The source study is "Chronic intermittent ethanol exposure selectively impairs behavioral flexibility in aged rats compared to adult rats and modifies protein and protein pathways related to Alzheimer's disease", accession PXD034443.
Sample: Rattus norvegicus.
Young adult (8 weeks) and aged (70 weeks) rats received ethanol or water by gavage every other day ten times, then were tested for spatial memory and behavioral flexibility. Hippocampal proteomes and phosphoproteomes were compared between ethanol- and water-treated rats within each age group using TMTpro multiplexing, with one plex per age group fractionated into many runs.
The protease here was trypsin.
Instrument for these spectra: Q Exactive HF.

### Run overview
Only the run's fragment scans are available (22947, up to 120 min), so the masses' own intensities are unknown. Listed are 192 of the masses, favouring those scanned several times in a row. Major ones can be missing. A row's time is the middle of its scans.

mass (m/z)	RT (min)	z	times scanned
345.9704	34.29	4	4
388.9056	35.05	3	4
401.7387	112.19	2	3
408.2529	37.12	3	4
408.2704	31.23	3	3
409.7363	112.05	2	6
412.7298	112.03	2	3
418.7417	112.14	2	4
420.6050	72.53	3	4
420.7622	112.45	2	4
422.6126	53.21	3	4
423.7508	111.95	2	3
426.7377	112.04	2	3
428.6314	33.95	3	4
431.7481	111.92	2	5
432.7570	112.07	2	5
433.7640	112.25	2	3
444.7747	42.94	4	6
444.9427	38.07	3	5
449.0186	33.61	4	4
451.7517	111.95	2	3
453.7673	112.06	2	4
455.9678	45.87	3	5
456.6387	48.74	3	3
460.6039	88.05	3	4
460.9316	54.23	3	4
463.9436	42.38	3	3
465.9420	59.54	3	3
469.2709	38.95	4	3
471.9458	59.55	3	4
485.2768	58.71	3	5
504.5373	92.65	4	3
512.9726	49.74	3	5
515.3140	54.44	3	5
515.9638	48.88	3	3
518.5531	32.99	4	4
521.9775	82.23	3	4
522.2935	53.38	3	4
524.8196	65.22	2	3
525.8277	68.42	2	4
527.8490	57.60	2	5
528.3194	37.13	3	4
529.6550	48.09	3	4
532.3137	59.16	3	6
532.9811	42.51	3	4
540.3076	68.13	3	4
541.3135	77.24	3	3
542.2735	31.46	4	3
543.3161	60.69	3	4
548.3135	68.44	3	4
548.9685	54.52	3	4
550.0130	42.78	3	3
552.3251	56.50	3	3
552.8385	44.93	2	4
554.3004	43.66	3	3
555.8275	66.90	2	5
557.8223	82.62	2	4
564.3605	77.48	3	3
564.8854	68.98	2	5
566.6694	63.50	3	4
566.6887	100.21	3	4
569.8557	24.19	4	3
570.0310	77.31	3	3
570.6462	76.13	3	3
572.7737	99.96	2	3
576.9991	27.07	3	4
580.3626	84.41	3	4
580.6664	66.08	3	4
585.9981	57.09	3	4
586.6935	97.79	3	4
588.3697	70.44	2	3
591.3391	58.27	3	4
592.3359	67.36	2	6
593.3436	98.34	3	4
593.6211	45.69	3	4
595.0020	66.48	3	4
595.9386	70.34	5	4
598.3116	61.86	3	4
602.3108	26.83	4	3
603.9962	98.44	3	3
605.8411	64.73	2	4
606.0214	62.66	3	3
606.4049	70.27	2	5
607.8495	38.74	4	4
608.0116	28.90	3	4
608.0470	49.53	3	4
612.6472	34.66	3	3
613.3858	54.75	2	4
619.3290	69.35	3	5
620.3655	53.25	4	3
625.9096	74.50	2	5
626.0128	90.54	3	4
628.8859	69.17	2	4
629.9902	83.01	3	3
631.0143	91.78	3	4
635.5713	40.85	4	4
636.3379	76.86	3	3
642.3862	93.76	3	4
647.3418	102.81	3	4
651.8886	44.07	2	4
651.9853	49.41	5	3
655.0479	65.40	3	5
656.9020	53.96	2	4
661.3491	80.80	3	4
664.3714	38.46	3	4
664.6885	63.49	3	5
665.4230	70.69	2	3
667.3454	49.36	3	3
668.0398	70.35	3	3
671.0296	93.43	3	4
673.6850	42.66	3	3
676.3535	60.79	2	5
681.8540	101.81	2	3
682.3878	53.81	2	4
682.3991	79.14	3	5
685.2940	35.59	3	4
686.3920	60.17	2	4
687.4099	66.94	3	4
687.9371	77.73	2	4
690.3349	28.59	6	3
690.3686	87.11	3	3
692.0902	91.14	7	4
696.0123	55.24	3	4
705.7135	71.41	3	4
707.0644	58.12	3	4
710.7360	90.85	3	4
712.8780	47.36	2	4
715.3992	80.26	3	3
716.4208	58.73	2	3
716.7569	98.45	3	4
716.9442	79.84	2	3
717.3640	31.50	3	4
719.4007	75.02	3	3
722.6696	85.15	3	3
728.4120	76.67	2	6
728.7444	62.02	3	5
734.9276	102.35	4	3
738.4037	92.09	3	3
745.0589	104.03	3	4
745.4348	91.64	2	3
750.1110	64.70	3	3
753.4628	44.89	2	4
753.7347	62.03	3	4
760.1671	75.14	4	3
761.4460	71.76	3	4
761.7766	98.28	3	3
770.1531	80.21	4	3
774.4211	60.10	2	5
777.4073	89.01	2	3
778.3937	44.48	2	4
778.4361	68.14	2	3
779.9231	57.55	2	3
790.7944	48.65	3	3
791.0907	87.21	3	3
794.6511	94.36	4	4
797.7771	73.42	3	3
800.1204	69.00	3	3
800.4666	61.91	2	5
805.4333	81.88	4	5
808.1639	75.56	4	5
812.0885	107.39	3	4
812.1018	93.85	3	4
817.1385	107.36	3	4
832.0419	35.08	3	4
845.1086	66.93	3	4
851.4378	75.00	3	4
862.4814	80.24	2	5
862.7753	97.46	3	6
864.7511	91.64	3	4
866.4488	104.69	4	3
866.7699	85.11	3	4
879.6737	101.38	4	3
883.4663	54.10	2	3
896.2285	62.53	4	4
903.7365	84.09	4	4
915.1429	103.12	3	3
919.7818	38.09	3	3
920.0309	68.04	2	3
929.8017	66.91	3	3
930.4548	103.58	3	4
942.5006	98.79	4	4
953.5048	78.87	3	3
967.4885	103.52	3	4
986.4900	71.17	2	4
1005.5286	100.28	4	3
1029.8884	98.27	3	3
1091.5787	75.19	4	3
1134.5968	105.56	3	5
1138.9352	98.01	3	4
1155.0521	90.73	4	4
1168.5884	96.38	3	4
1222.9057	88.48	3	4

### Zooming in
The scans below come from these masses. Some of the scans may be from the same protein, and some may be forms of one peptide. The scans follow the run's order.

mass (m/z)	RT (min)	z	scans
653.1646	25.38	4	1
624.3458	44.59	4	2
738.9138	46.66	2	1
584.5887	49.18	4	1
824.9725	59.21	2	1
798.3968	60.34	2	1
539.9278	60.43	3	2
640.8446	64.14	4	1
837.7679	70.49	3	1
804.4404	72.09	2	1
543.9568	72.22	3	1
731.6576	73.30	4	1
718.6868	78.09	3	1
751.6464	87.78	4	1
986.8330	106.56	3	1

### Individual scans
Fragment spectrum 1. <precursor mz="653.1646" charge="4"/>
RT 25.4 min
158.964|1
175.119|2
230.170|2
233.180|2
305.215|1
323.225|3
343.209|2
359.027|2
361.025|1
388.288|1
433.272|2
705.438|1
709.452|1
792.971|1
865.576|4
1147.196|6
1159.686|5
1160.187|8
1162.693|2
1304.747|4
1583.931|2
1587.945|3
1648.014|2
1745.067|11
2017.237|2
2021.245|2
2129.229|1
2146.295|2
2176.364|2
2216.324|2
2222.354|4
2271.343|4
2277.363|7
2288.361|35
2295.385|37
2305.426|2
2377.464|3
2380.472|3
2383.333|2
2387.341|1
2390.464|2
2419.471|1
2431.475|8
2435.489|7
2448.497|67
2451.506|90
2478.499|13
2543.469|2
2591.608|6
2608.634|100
Identified fragments:
175.119 → y1+
305.215 → cleaved tag
343.209 → y3+
433.272 → b1+
865.576 → b2+
1648.014 → y9+
1745.067 → y10+
Proposed peptide: (tmtpro)-QK(tmtpro)PPQK(tmtpro)SK(tmtpro)QPAR
Match confidence: 0.90
Next best: -
From: Myelin-associated oligodendrocyte basic protein (Mobp, Q63327)

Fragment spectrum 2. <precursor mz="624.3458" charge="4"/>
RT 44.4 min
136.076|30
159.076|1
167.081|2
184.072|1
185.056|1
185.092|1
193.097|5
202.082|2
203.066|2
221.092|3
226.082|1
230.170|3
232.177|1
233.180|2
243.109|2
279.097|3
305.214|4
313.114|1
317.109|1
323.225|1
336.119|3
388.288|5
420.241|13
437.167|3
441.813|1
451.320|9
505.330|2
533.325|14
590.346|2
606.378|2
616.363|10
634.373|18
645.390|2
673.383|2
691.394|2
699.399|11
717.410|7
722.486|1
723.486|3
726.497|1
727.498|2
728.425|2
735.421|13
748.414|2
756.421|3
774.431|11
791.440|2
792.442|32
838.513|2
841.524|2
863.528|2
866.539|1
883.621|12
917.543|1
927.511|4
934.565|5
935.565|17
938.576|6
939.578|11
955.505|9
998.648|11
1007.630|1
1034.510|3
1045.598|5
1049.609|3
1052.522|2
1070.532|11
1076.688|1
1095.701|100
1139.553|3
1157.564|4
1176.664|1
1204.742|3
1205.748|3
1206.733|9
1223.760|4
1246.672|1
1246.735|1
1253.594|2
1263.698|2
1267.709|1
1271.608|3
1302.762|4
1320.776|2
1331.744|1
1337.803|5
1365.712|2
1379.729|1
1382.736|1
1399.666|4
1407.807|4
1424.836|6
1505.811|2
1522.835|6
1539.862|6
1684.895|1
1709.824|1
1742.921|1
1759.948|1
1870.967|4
Identified fragments:
136.076 → immonium Y
159.076 → int. TG
184.072 → int. SN-H2O
185.056 → int. DS-H2O
193.097 → int. GY-CO
202.082 → int. SN
203.066 → int. DS
221.092 → int. GY
243.109 → int. NQ
279.097 → int. YD
305.214 → cleaved tag
317.109 → int. DSN
336.119 → int. GYD
420.241 → b1+
437.167 → int. TGYD
451.320 → y1+
505.330 → a2+
533.325 → b2+
606.378 → a3+
616.363 → b3-H2O+
634.373 → b3+
645.390 → int. PDK(tmtpro)
717.410 → b4-H2O+
735.421 → b4+
774.431 → b5-H2O+
792.442 → b5+
883.621 → y2+
927.511 → a6+
955.505 → b6+
998.648 → y3+
1052.522 → b7-H2O+
1070.532 → b7+
1095.701 → y4+
1139.553 → b8-H2O+
1157.564 → b8+
1205.748 → y5-H2O+
1206.733 → y5-NH3+
1223.760 → y5+
1253.594 → b9-H2O+
1271.608 → b9+
1320.776 → y6-NH3+
1337.803 → y6+
1399.666 → b10+
1407.807 → y7-NH3+
1424.836 → y7+
1522.835 → y8-NH3+
1539.862 → y8+
1742.921 → y10-NH3+
1759.948 → y10+
Proposed peptide: (tmtpro)-DLTTGYDSNQPDK(tmtpro)K(tmtpro)
Match confidence: 0.99
Next best: -
From: Phosphoglucomutase 2 (Pgm2, F7FLB2)

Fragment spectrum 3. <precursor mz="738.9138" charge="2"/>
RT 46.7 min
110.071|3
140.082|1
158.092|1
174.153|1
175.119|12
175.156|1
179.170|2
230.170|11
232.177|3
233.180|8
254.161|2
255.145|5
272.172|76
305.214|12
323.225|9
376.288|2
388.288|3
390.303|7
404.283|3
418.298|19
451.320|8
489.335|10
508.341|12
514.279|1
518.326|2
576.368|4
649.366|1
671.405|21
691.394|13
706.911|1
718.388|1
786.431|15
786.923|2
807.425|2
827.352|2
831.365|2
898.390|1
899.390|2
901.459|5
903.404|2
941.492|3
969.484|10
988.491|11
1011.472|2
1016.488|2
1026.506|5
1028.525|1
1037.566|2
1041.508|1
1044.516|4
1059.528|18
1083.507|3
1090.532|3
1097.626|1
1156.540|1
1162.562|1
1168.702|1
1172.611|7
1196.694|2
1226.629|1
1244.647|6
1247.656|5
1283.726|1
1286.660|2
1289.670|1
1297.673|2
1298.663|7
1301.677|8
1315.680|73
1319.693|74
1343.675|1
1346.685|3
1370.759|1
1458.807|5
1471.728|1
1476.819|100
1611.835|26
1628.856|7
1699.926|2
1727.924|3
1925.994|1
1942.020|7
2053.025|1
Identified fragments:
305.214 → cleaved tag
390.303 → a1+
418.298 → b1+
451.320 → y1+
489.335 → b2+
508.341 → y2+
576.368 → b3+
671.405 → y3+
691.394 → b4+
786.431 → y4+
901.459 → y5+
941.492 → a6+
969.484 → b6+
988.491 → y6+
1026.506 → b7+
1041.508 → y7-H2O+
1059.528 → y7+
1476.819 → prec+
Proposed peptide: (tmtpro)-LASDDYGK(tmtpro)
Match confidence: 0.99
Next best: -
From: Spectrin alpha chain, non-erythrocytic 1 (Sptan1, P16086)

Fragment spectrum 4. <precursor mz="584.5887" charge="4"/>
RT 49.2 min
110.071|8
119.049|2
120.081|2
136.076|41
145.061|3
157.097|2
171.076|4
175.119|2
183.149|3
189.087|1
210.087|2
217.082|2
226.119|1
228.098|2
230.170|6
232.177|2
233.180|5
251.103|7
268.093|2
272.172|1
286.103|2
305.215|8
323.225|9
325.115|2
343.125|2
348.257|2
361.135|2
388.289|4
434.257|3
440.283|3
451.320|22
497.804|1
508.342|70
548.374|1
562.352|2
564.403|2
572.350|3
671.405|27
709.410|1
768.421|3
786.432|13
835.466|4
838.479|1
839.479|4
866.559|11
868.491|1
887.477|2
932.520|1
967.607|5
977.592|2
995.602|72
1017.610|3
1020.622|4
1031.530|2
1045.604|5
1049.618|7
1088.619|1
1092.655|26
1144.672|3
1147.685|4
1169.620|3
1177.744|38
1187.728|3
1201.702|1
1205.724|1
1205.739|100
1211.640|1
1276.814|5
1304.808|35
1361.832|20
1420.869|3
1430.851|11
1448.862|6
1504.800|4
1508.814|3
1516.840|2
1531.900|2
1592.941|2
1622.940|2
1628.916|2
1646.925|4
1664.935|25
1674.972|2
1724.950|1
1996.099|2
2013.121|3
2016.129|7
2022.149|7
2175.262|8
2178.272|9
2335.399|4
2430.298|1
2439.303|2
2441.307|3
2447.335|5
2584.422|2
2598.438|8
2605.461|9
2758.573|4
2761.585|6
Identified fragments:
136.076 → immonium Y
145.061 → int. GS
157.097 → int. VG
171.076 → int. ST-H2O
189.087 → int. ST
217.082 → int. TD
305.215 → cleaved tag
361.135 → int. GSTD
434.257 → b1+
451.320 → y1+
508.342 → y2+
562.352 → int. K(tmtpro)E
671.405 → y3+
768.421 → y4-H2O+
786.432 → y4+
866.559 → b2+
887.477 → y5+
967.607 → a3+
977.592 → b3-H2O+
995.602 → b3+
1031.530 → y7+
1092.655 → b4+
1177.744 → a5+
1187.728 → b5-H2O+
1205.739 → b5+
1276.814 → a6+
1304.808 → b6+
1361.832 → b7+
1420.869 → a8+
1430.851 → b8-H2O+
1448.862 → b8+
1531.900 → b9-H2O+
1646.925 → b10-H2O+
1664.935 → b10+
Proposed peptide: (tmtpro)-EK(tmtpro)EPIVGSTDYGK(tmtpro)
Match confidence: 0.99
Next best: -
From: Spectrin alpha chain, non-erythrocytic 1 (Sptan1, P16086)

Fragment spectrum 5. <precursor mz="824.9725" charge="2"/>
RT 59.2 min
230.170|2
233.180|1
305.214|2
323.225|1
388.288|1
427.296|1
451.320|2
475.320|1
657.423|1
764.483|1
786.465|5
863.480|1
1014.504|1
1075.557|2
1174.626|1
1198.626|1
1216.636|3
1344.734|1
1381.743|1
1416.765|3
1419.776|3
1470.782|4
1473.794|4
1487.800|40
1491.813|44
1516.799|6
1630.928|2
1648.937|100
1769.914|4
Identified fragments:
305.214 → cleaved tag
451.320 → y1+
475.320 → b2+
786.465 → y4+
863.480 → b6+
1014.504 → b7+
1075.557 → y7+
1174.626 → y8+
1198.626 → b9+
1648.937 → prec+
Proposed peptide: (tmtpro)-GLVSSDELAK(tmtpro) plus a sodium ion in place of a proton (+21.982 Da), site not determined
Match confidence: 0.40
Next best: -
From: Spectrin alpha chain, non-erythrocytic 1 (Sptan1, P16086), if the peptide is right

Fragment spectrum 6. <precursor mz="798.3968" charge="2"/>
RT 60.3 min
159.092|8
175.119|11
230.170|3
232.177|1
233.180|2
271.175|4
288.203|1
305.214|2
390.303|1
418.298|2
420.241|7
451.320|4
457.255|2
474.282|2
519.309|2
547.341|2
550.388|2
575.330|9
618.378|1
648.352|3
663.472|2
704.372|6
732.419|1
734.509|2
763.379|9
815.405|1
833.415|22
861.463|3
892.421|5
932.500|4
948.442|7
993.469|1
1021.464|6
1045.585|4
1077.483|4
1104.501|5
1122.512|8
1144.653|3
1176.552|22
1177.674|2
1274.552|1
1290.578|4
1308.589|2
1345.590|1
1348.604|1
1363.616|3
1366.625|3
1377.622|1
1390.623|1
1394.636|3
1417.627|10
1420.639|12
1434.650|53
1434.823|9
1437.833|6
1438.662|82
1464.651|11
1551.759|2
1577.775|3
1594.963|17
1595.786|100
Identified fragments:
159.092 → immonium W
175.119 → y1+
271.175 → y2-NH3+
288.203 → y2+
305.214 → cleaved tag
420.241 → b1+
457.255 → y3-NH3+
474.282 → y3+
519.309 → b2+
575.330 → y4+
648.352 → b3+
704.372 → y5+
763.379 → b4+
815.405 → y6-H2O+
833.415 → y6+
892.421 → b5+
948.442 → y7+
993.469 → a6+
1021.464 → b6+
1077.483 → y8+
1104.501 → b7-H2O+
1122.512 → b7+
1176.552 → y9+
1290.578 → b8-H2O+
1308.589 → b8+
1595.786 → prec+
Proposed peptide: (tmtpro)-DVEDEETWIR
Match confidence: 0.99
Next best: -
From: Spectrin alpha chain, non-erythrocytic 1 (Sptan1, P16086)
Likely also present: (tmtpro)-IEANEALVK(tmtpro), charge 2, m/z 797.99; its peaks: y1+ 451.320, b2+ 547.341, y2+ 550.388, b3+ 618.378, y3+ 663.472, b4+ 732.419, y4+ 734.509, b5+ 861.463, b6+ 932.500, b7+ 1045.585, b8+ 1144.653, y8+ 1177.674

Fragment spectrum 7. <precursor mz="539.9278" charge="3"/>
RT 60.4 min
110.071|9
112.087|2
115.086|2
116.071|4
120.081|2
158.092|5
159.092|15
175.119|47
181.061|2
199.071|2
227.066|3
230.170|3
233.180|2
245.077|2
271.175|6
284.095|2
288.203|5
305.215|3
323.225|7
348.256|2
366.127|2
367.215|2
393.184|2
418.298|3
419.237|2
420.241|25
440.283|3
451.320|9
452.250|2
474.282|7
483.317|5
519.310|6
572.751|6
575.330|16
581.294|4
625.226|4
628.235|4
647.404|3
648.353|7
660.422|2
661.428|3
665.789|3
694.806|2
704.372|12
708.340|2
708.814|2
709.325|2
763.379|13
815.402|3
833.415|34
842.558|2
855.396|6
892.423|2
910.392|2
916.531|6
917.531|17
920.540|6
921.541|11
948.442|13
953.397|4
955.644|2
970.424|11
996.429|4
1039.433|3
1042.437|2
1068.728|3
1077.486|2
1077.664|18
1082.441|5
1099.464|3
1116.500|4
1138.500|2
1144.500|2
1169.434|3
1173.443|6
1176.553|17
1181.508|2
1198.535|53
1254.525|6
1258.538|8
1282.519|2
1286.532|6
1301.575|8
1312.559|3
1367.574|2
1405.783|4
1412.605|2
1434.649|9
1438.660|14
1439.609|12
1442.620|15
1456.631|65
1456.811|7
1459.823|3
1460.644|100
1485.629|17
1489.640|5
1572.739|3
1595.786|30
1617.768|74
Relative to scan 6, the neutral mass is about 21.98 Da heavier. Shared peaks include that scan's b2+, b3+, b4+, y1+, y2+, y3+, y4+ and y5+. Moved by the same mass: scan 6's b7+ to 1144.500, y6+ to 855.396, y7+ to 970.424, y8+ to 1099.464, y9+ to 1198.535.
Identified fragments:
112.087 → immonium R-NH3
158.092 → y1-NH3+
159.092 → immonium W
175.119 → y1+
271.175 → y2-NH3+
288.203 → y2+
305.215 → cleaved tag
420.241 → b1+
474.282 → y3+
519.310 → b2+
575.330 → y4+
648.353 → b3+
704.372 → y5+
763.379 → b4+
855.396 → y6+
953.397 → y7-NH3+
970.424 → y7+
1082.441 → y8-NH3+
1099.464 → y8+
1116.500 → a7+
1144.500 → b7+
1181.508 → y9-NH3+
1198.535 → y9+
1312.559 → b8-H2O+
1617.768 → prec+
Proposed peptide: (tmtpro)-DVEDEETWIR, carrying a sodium ion in place of a proton (+21.982 Da) at an undetermined site
Match confidence: 0.90
Next best: -
From: Spectrin alpha chain, non-erythrocytic 1 (Sptan1, P16086)

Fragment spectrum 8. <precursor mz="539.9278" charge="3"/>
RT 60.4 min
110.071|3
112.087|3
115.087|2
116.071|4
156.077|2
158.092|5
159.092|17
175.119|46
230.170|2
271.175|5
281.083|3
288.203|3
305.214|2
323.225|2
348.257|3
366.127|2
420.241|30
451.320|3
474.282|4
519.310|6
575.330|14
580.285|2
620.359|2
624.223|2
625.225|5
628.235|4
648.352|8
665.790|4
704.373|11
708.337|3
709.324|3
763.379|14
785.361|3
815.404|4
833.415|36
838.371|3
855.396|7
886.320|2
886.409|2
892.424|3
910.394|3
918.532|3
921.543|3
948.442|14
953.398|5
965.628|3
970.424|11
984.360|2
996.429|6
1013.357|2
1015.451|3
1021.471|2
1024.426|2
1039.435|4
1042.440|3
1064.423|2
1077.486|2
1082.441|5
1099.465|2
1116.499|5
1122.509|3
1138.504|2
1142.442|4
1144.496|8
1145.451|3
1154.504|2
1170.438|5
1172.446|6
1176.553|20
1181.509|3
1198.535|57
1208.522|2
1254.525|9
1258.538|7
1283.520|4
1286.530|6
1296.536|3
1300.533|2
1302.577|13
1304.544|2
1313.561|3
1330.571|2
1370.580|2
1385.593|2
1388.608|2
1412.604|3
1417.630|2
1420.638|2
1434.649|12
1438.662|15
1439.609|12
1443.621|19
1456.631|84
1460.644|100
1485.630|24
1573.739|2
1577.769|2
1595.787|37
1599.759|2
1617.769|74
Same precursor as scan 7 and at about the same time. A modification may sit on another residue here, which would move the fragments between the two sites. The peaks in common include scan 7's y1+, y2+, y3+, y4+, y5+, y7+, y8+ and y9+.
Identified fragments:
112.087 → immonium R-NH3
158.092 → y1-NH3+
159.092 → immonium W
175.119 → y1+
271.175 → y2-NH3+
288.203 → y2+
305.214 → cleaved tag
366.127 → int. VED(na)
420.241 → b1+
474.282 → y3+
519.310 → b2+
575.330 → y4+
620.359 → a3+
648.352 → b3+
704.373 → y5+
785.361 → b4+
815.404 → y6-H2O+
833.415 → y6+
953.398 → y7-NH3+
970.424 → y7+
1082.441 → y8-NH3+
1099.465 → y8+
1116.499 → a7+
1144.496 → b7+
1181.509 → y9-NH3+
1198.535 → y9+
1302.577 → a8+
1330.571 → b8+
1617.769 → prec+
Proposed peptide: (tmtpro)-DVEDEETWIR plus a sodium ion in place of a proton (+21.982 Da), site not determined
Match confidence: 0.90
Next best: -
From: Spectrin alpha chain, non-erythrocytic 1 (Sptan1, P16086)

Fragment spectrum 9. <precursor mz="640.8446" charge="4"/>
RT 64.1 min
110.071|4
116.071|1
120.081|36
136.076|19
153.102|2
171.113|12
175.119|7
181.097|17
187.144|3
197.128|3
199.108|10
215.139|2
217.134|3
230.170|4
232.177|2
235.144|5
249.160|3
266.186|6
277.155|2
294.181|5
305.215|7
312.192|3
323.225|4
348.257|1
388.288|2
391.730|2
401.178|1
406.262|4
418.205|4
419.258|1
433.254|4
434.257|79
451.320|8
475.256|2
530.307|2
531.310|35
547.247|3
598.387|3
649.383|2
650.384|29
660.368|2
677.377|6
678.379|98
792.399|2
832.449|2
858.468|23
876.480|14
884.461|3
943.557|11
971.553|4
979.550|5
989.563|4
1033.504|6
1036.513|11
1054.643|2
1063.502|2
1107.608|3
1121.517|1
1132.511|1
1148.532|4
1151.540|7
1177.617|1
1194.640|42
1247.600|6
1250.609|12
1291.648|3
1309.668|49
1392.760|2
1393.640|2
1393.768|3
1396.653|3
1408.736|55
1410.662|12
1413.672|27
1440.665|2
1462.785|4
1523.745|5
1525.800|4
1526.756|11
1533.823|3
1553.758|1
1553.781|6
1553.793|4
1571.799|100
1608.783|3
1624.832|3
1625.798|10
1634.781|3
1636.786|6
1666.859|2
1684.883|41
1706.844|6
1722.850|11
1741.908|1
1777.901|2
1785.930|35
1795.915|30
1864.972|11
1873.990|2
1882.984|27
Identified fragments:
120.081 → immonium F
136.076 → immonium Y
171.113 → int. PT-CO
175.119 → y1+
181.097 → int. PT-H2O
187.144 → int. TI-CO
197.128 → int. TI-H2O
199.108 → int. PT
215.139 → int. TI
249.160 → int. IY-CO
277.155 → int. IY
294.181 → int. PTI-H2O
305.215 → cleaved tag
312.192 → int. PTI
401.178 → y3-NH3+
406.262 → a1+
418.205 → y3+
434.257 → b1+
475.256 → int. PTIY
531.310 → b2+
547.247 → y4+
650.384 → a3+
660.368 → b3-H2O+
678.379 → b3+
858.468 → b5-H2O+
876.480 → b5+
884.461 → y12-H2O++
971.553 → b6-H2O+
979.550 → y5+
989.563 → b6+
1107.608 → y6+
1177.617 → y7-NH3+
1194.640 → y7+
1291.648 → y8-H2O+
1309.668 → y8+
1408.736 → y9+
1553.793 → y10-H2O+
1571.799 → y10+
1666.859 → y11-H2O+
1684.883 → y11+
1785.930 → y12+
1864.972 → y13-H2O+
1882.984 → y13+
Proposed peptide: (tmtpro)-EPFPTIYVDSQK(tmtpro)ENER
Match confidence: 0.99
Next best: -
From: Asparagine--tRNA ligase, cytoplasmic (Nars1, F1LPV0)

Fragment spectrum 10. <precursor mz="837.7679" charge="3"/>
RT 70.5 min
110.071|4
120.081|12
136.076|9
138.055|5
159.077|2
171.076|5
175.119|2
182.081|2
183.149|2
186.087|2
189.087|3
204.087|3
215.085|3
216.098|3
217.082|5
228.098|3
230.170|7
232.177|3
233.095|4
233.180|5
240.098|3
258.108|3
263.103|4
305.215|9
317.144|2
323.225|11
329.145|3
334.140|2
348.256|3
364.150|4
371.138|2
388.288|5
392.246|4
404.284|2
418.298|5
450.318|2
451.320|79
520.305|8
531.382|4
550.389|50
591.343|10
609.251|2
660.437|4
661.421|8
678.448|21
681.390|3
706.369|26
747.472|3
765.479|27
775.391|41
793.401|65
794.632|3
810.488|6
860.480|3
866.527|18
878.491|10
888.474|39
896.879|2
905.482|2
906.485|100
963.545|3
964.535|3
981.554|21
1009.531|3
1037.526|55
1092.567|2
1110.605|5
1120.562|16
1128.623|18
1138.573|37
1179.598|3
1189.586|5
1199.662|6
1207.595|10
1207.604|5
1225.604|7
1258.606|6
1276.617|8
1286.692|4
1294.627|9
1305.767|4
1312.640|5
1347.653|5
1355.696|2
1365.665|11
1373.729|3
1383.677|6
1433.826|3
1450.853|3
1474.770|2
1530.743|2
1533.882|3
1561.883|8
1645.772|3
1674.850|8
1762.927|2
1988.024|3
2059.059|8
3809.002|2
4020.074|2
Identified fragments:
120.081 → immonium F
159.077 → int. SA
171.076 → int. TS-H2O
189.087 → int. TS
215.085 → int. MT-H2O
216.098 → int. SQ
217.082 → int. DT
233.095 → int. MT
263.103 → int. FD
305.215 → cleaved tag
317.144 → int. TSQ
334.140 → int. AFD
364.150 → int. FDT
392.246 → b1+
451.320 → y1+
520.305 → b2+
550.389 → y2+
591.343 → b3+
660.437 → y3-H2O+
661.421 → y3-NH3+
678.448 → y3+
706.369 → b4+
747.472 → y4-H2O+
765.479 → y4+
775.391 → b5-H2O+
793.401 → b5+
866.527 → y5+
878.491 → a6+
888.474 → b6-H2O+
906.485 → b6+
963.545 → y6-H2O+
964.535 → y6-NH3+
981.554 → y6+
1009.531 → a7+
1037.526 → b7+
1110.605 → y7-H2O+
1120.562 → b8-H2O+
1128.623 → y7+
1138.573 → b8+
1199.662 → y8+
1207.595 → b9-H2O+
1225.604 → b9+
1286.692 → y9+
1294.627 → b10-H2O+
1312.640 → b10+
1365.665 → b11-H2O+
1373.729 → y10+
1383.677 → b11+
1474.770 → y11+
1530.743 → b12+
1645.772 → b13+
Proposed peptide: (tmtpro)-SQADSLMTSSAFDTSQVK(tmtpro)
Match confidence: 0.99
Next best: -
From: Spectrin alpha chain, non-erythrocytic 1 (Sptan1, P16086)

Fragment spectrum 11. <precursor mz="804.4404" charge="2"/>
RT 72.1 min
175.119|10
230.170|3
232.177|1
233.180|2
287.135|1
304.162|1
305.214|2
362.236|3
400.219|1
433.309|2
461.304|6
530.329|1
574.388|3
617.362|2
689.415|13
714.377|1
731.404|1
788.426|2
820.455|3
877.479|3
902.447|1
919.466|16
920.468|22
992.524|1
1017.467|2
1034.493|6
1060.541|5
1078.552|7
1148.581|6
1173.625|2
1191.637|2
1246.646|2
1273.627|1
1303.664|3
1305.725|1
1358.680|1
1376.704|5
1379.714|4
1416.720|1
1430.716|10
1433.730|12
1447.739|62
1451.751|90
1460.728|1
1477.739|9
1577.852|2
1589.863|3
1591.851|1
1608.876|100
Identified fragments:
175.119 → y1+
287.135 → y2-NH3+
304.162 → y2+
305.214 → cleaved tag
362.236 → b1+
400.219 → y3-NH3+
433.309 → a2+
461.304 → b2+
530.329 → y4+
574.388 → b3+
617.362 → y5+
689.415 → b4+
714.377 → y6-NH3+
731.404 → y6+
788.426 → y7+
820.455 → b5+
877.479 → b6+
902.447 → y8-NH3+
919.466 → y8+
1017.467 → y9-NH3+
1034.493 → y9+
1060.541 → b8-H2O+
1078.552 → b8+
1173.625 → b9-H2O+
1191.637 → b9+
1246.646 → y11+
Proposed peptide: (tmtpro)-GVIDMGNSLIER
Match confidence: 0.99
Next best: -
From: Spectrin alpha chain, non-erythrocytic 1 (Sptan1, P16086)

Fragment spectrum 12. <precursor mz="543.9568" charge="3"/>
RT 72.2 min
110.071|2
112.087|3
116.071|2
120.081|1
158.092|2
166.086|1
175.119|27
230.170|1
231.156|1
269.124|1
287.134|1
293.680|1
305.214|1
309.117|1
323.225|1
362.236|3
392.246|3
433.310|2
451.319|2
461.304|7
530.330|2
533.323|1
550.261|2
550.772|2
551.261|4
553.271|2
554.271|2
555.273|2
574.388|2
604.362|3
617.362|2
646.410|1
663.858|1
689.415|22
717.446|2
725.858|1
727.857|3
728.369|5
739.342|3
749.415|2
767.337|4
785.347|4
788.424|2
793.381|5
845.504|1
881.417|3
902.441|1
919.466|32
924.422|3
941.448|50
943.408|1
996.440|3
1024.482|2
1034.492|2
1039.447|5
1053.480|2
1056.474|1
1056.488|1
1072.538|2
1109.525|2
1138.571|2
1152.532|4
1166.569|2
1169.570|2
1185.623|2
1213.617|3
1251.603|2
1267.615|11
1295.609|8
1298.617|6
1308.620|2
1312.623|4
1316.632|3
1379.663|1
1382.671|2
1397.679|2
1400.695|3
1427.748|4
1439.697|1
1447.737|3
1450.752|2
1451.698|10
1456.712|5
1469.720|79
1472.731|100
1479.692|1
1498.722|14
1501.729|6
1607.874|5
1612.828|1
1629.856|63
Against scan 11, the neutral mass is about 21.98 Da heavier. The peaks in common include scan 11's b1+, b2+, b3+, y1+, y4+, y5+, y7+ and y8+. Shifted by that mass: scan 11's b9+ to 1213.617, y9+ to 1056.474.
Identified fragments:
112.087 → immonium R-NH3
158.092 → y1-NH3+
175.119 → y1+
287.134 → y2-NH3+
305.214 → cleaved tag
362.236 → b1+
433.310 → a2+
461.304 → b2+
530.330 → y4+
574.388 → b3+
617.362 → y5+
788.424 → y7+
902.441 → y8-NH3+
919.466 → y8+
1039.447 → y9-NH3+
1056.474 → y9+
1152.532 → y10-NH3+
1185.623 → a9+
1213.617 → b9+
1251.603 → y11-NH3+
1629.856 → prec+
Proposed peptide: (tmtpro)-GVIDMGNSLIER, carrying a sodium ion in place of a proton (+21.982 Da) at an undetermined site
Match confidence: 0.90
Next best: -
From: Spectrin alpha chain, non-erythrocytic 1 (Sptan1, P16086)

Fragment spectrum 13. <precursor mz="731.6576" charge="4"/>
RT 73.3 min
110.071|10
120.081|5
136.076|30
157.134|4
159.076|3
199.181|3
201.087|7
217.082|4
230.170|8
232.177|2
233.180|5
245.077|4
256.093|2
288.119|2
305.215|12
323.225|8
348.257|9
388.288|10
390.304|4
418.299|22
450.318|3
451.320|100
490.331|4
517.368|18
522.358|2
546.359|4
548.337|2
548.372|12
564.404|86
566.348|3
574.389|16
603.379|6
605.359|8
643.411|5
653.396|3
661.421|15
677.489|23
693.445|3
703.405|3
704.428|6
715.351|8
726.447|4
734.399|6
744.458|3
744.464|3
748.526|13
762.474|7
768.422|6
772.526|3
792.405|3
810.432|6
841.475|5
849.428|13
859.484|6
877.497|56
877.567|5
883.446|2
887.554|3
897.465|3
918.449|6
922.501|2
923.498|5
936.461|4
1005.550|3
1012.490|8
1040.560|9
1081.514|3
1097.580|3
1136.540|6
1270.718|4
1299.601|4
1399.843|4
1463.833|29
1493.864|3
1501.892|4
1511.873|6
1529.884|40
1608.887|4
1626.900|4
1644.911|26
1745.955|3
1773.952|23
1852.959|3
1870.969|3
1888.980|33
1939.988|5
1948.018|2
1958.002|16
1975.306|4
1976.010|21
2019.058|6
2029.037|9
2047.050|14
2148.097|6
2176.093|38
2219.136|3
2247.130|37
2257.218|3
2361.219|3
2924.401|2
Identified fragments:
136.076 → immonium Y
159.076 → int. SA
201.087 → int. AE
217.082 → int. TD
245.077 → int. DE
288.119 → int. SAE
305.215 → cleaved tag
390.304 → a1+
418.299 → b1+
451.320 → y1+
490.331 → int. GK(tmtpro)
517.368 → b2+
548.337 → int. K(tmtpro)D
564.404 → y2+
574.389 → b3+
605.359 → int. GK(tmtpro)D
643.411 → b4-H2O+
653.396 → int. YGK(tmtpro)
661.421 → b4+
677.489 → y3+
734.399 → int. GK(tmtpro)DE
744.458 → b5-H2O+
748.526 → y4+
762.474 → b5+
768.422 → int. DYGK(tmtpro)
792.405 → int. K(tmtpro)DED
859.484 → b6-H2O+
877.497 → b6+
877.567 → y5+
1040.560 → b7+
1097.580 → b8+
1501.892 → a9+
1511.873 → b9-H2O+
1529.884 → b9+
1626.900 → b10-H2O+
1644.911 → b10+
1745.955 → a11+
1773.952 → b11+
1870.969 → b12-H2O+
1888.980 → b12+
1948.018 → a13+
1958.002 → b13-H2O+
1976.010 → b13+
2019.058 → a14+
2029.037 → b14-H2O+
2047.050 → b14+
2148.097 → a15+
2176.093 → b15+
2219.136 → a16+
2247.130 → b16+
Proposed peptide: (tmtpro)-IVGSTDYGK(tmtpro)DEDSAEALLK(tmtpro)
Match confidence: 0.99
Next best: -
From: Spectrin alpha chain, non-erythrocytic 1 (Sptan1, P16086)

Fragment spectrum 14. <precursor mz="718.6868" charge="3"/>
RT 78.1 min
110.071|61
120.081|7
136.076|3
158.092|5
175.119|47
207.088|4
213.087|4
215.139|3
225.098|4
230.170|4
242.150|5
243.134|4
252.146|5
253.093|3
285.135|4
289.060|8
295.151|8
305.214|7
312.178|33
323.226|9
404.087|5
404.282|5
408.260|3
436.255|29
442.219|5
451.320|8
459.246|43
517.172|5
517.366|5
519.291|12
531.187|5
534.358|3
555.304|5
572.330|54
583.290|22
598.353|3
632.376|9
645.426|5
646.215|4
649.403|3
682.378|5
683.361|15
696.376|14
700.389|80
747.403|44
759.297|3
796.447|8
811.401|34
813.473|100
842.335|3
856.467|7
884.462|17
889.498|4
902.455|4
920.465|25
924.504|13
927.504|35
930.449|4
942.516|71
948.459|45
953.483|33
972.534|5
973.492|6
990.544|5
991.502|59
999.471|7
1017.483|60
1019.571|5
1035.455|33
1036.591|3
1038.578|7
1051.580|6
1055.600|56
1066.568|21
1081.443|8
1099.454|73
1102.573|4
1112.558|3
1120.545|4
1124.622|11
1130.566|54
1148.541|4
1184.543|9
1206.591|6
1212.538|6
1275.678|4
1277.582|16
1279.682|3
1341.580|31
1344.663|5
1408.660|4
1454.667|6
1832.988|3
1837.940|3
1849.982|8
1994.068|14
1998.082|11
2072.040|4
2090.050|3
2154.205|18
Identified fragments:
110.071 → immonium H
120.081 → immonium F
158.092 → y1-NH3+
175.119 → y1+
215.139 → int. LE-CO
225.098 → int. DH-CO
242.150 → int. LQ
243.134 → int. LE
253.093 → int. DH
285.135 → int. FH
289.060 → int. HC(triox)
295.151 → y2-NH3+
305.214 → cleaved tag
312.178 → y2+
404.087 → int. DHC(triox)
408.260 → a1+
436.255 → b1+
442.219 → y3-NH3+
459.246 → y3+
517.172 → int. LDHC(triox)
519.291 → b2-CH4SO+
531.187 → int. HC(triox)LE
572.330 → y4+
583.290 → b2+
632.376 → b3-CH4SO+
683.361 → y5-NH3+
696.376 → b3+
700.389 → y5+
747.403 → b4-CH4SO+
796.447 → y6-NH3+
811.401 → b4+
813.473 → y6+
884.462 → b5-CH4SO+
920.465 → a5+
924.504 → y7-H2O+
930.449 → b5-H2O+
942.516 → y7+
948.459 → b5+
1035.455 → b6-CH4SO+
1038.578 → y8-NH3+
1055.600 → y8+
1081.443 → b6-H2O+
1099.454 → b6+
1148.541 → b7-CH4SO+
1184.543 → a7+
1206.591 → y9+
1212.538 → b7+
1277.582 → b8-CH4SO+
1341.580 → b8+
1454.667 → b9+
Proposed peptide: (tmtpro)-MM(ox)LDHC(triox)LELQLFHR
Match confidence: 0.90
Next best: -
From: Spectrin alpha chain, non-erythrocytic 1 (Sptan1, P16086)

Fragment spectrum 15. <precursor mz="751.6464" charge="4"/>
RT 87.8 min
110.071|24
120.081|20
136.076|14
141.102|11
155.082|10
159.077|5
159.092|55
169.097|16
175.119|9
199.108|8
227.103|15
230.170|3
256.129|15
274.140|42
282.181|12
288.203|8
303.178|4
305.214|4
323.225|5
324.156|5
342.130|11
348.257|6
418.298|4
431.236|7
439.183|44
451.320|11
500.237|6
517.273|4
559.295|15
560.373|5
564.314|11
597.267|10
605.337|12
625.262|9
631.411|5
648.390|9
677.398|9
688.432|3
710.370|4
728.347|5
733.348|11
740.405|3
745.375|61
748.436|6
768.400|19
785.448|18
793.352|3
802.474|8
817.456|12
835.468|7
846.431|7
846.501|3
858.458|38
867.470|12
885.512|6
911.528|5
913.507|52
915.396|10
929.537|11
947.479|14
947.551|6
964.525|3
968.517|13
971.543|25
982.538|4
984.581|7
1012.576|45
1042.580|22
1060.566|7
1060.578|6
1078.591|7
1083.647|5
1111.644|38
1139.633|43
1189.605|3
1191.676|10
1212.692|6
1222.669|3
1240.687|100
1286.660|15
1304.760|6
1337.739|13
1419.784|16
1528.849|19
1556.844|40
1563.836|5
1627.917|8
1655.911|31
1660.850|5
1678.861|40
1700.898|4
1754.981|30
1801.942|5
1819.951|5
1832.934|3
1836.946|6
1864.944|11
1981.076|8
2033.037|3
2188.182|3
Identified fragments:
110.071 → immonium H
141.102 → int. PA-CO
159.092 → immonium W
169.097 → int. PA
175.119 → y1+
199.108 → int. EP-CO
227.103 → int. EP
282.181 → int. PAL
303.178 → y2+
305.214 → cleaved tag
324.156 → int. EPP
342.130 → int. PED
418.298 → b1+
431.236 → y3+
439.183 → int. PPED
559.295 → y4+
625.262 → int. PPEDW
648.390 → b3+
728.347 → y5-NH3+
745.375 → y5+
785.448 → b4+
858.458 → y6+
885.512 → a5+
913.507 → b5+
971.543 → y7+
984.581 → a6+
1012.576 → b6+
1042.580 → y8+
1083.647 → a7+
1111.644 → b7+
1139.633 → y9+
1212.692 → a8+
1222.669 → b8-H2O+
1240.687 → b8+
1337.739 → b9+
1563.836 → b11+
1660.850 → b12-H2O+
1678.861 → b12+
1836.946 → a13+
1864.944 → b13+
2033.037 → b15+
Proposed peptide: (tmtpro)-LTEHQVVEPPEDWPALIWQQQR
Match confidence: 0.99
Next best: -
From: Enhancer of mRNA-decapping protein 4 (Edc4, Q3ZAV8)

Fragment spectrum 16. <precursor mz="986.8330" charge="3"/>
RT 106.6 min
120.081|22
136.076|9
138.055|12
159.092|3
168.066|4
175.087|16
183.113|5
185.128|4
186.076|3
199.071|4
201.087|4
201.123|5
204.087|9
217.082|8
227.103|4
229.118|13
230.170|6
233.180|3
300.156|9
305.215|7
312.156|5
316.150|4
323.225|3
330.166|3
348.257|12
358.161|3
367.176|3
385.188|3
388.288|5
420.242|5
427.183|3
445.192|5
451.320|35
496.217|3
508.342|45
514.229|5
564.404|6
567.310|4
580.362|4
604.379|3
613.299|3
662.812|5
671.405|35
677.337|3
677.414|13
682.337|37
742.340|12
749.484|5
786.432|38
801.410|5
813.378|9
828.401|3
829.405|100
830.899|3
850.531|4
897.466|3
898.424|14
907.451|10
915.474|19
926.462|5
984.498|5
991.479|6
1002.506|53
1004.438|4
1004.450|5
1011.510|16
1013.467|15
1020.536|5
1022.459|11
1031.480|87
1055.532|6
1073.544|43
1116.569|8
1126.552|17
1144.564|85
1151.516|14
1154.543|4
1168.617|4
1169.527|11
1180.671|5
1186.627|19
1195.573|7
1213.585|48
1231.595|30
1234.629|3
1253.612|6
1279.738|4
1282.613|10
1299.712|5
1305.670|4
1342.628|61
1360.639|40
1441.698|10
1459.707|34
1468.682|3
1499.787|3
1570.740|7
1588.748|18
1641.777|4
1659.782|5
Identified fragments:
120.081 → immonium F
136.076 → immonium Y
159.092 → immonium W
183.113 → int. LS-H2O
185.128 → int. AL
199.071 → int. SE-H2O
201.087 → int. EA
201.123 → int. LS
217.082 → int. SE
229.118 → int. EV
300.156 → int. VEA
305.215 → cleaved tag
312.156 → int. LSE-H2O
316.150 → int. SEV
330.166 → int. LSE
358.161 → int. EVE
420.242 → b1+
445.192 → int. SEVE
451.320 → y1+
508.342 → y2+
567.310 → b2+
671.405 → y3+
682.337 → b3+
786.432 → y4+
801.410 → a4+
829.405 → b4+
897.466 → y5-H2O+
915.474 → y5+
984.498 → y6-H2O+
1002.506 → y6+
1013.467 → b5-H2O+
1031.480 → b5+
1055.532 → y7-H2O+
1073.544 → y7+
1116.569 → a6+
1126.552 → b6-H2O+
1144.564 → b6+
1168.617 → y8-H2O+
1186.627 → y8+
1213.585 → b7-H2O+
1231.595 → b7+
1299.712 → y9+
1342.628 → b8-H2O+
1360.639 → b8+
1441.698 → b9-H2O+
1459.707 → b9+
1499.787 → y11+
1570.740 → b10-H2O+
1588.748 → b10+
1641.777 → b11-H2O+
1659.782 → b11+
Proposed peptide: (tmtpro)-DFDFW(ox)LSEVEALLASEDYGK(tmtpro)
Match confidence: 0.90
Next best: -
From: Spectrin alpha chain, non-erythrocytic 1 (Sptan1, P16086)

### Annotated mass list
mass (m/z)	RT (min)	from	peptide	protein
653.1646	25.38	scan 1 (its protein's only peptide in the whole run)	(tmtpro)-QK(tmtpro)PPQK(tmtpro)SK(tmtpro)QPAR	Mobp (rests on one peptide)
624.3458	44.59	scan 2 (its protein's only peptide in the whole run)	(tmtpro)-DLTTGYDSNQPDK(tmtpro)K(tmtpro)	Pgm2 (rests on one peptide)
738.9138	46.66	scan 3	(tmtpro)-LASDDYGK(tmtpro)	Sptan1
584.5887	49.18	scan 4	(tmtpro)-EK(tmtpro)EPIVGSTDYGK(tmtpro)	Sptan1
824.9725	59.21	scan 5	(tmtpro)-GLVSSDELAK(tmtpro), carrying a sodium ion in place of a proton (+21.982 Da) at an undetermined site (only a guess)	Sptan1, if the peptide is right
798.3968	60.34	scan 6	(tmtpro)-DVEDEETWIR	Sptan1
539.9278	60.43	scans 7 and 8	(tmtpro)-DVEDEETWIR and a sodium ion in place of a proton (+21.982 Da), position not fixed by the fragments	Sptan1
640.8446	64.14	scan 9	(tmtpro)-EPFPTIYVDSQK(tmtpro)ENER	Nars1
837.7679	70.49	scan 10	(tmtpro)-SQADSLMTSSAFDTSQVK(tmtpro)	Sptan1
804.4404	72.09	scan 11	(tmtpro)-GVIDMGNSLIER	Sptan1
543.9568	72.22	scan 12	(tmtpro)-GVIDMGNSLIER + a sodium ion in place of a proton (+21.982 Da) (site open)	Sptan1
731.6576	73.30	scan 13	(tmtpro)-IVGSTDYGK(tmtpro)DEDSAEALLK(tmtpro)	Sptan1
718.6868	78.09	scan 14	(tmtpro)-MM(ox)LDHC(triox)LELQLFHR	Sptan1
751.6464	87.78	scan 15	(tmtpro)-LTEHQVVEPPEDWPALIWQQQR	Edc4
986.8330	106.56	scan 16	(tmtpro)-DFDFW(ox)LSEVEALLASEDYGK(tmtpro)	Sptan1

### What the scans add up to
- Scans 3, 4, 6, 7, 8, 10, 11, 12, 13, 14 and 16: 8 peptides of Spectrin alpha chain, non-erythrocytic 1 (Sptan1, P16086). These scans cover residues 701-708, 792-801, 908-930, 1439-1452, 1608-1619, 1669-1688 and 1719-1736 of its 2472 residues. Scan 5 may belong here too.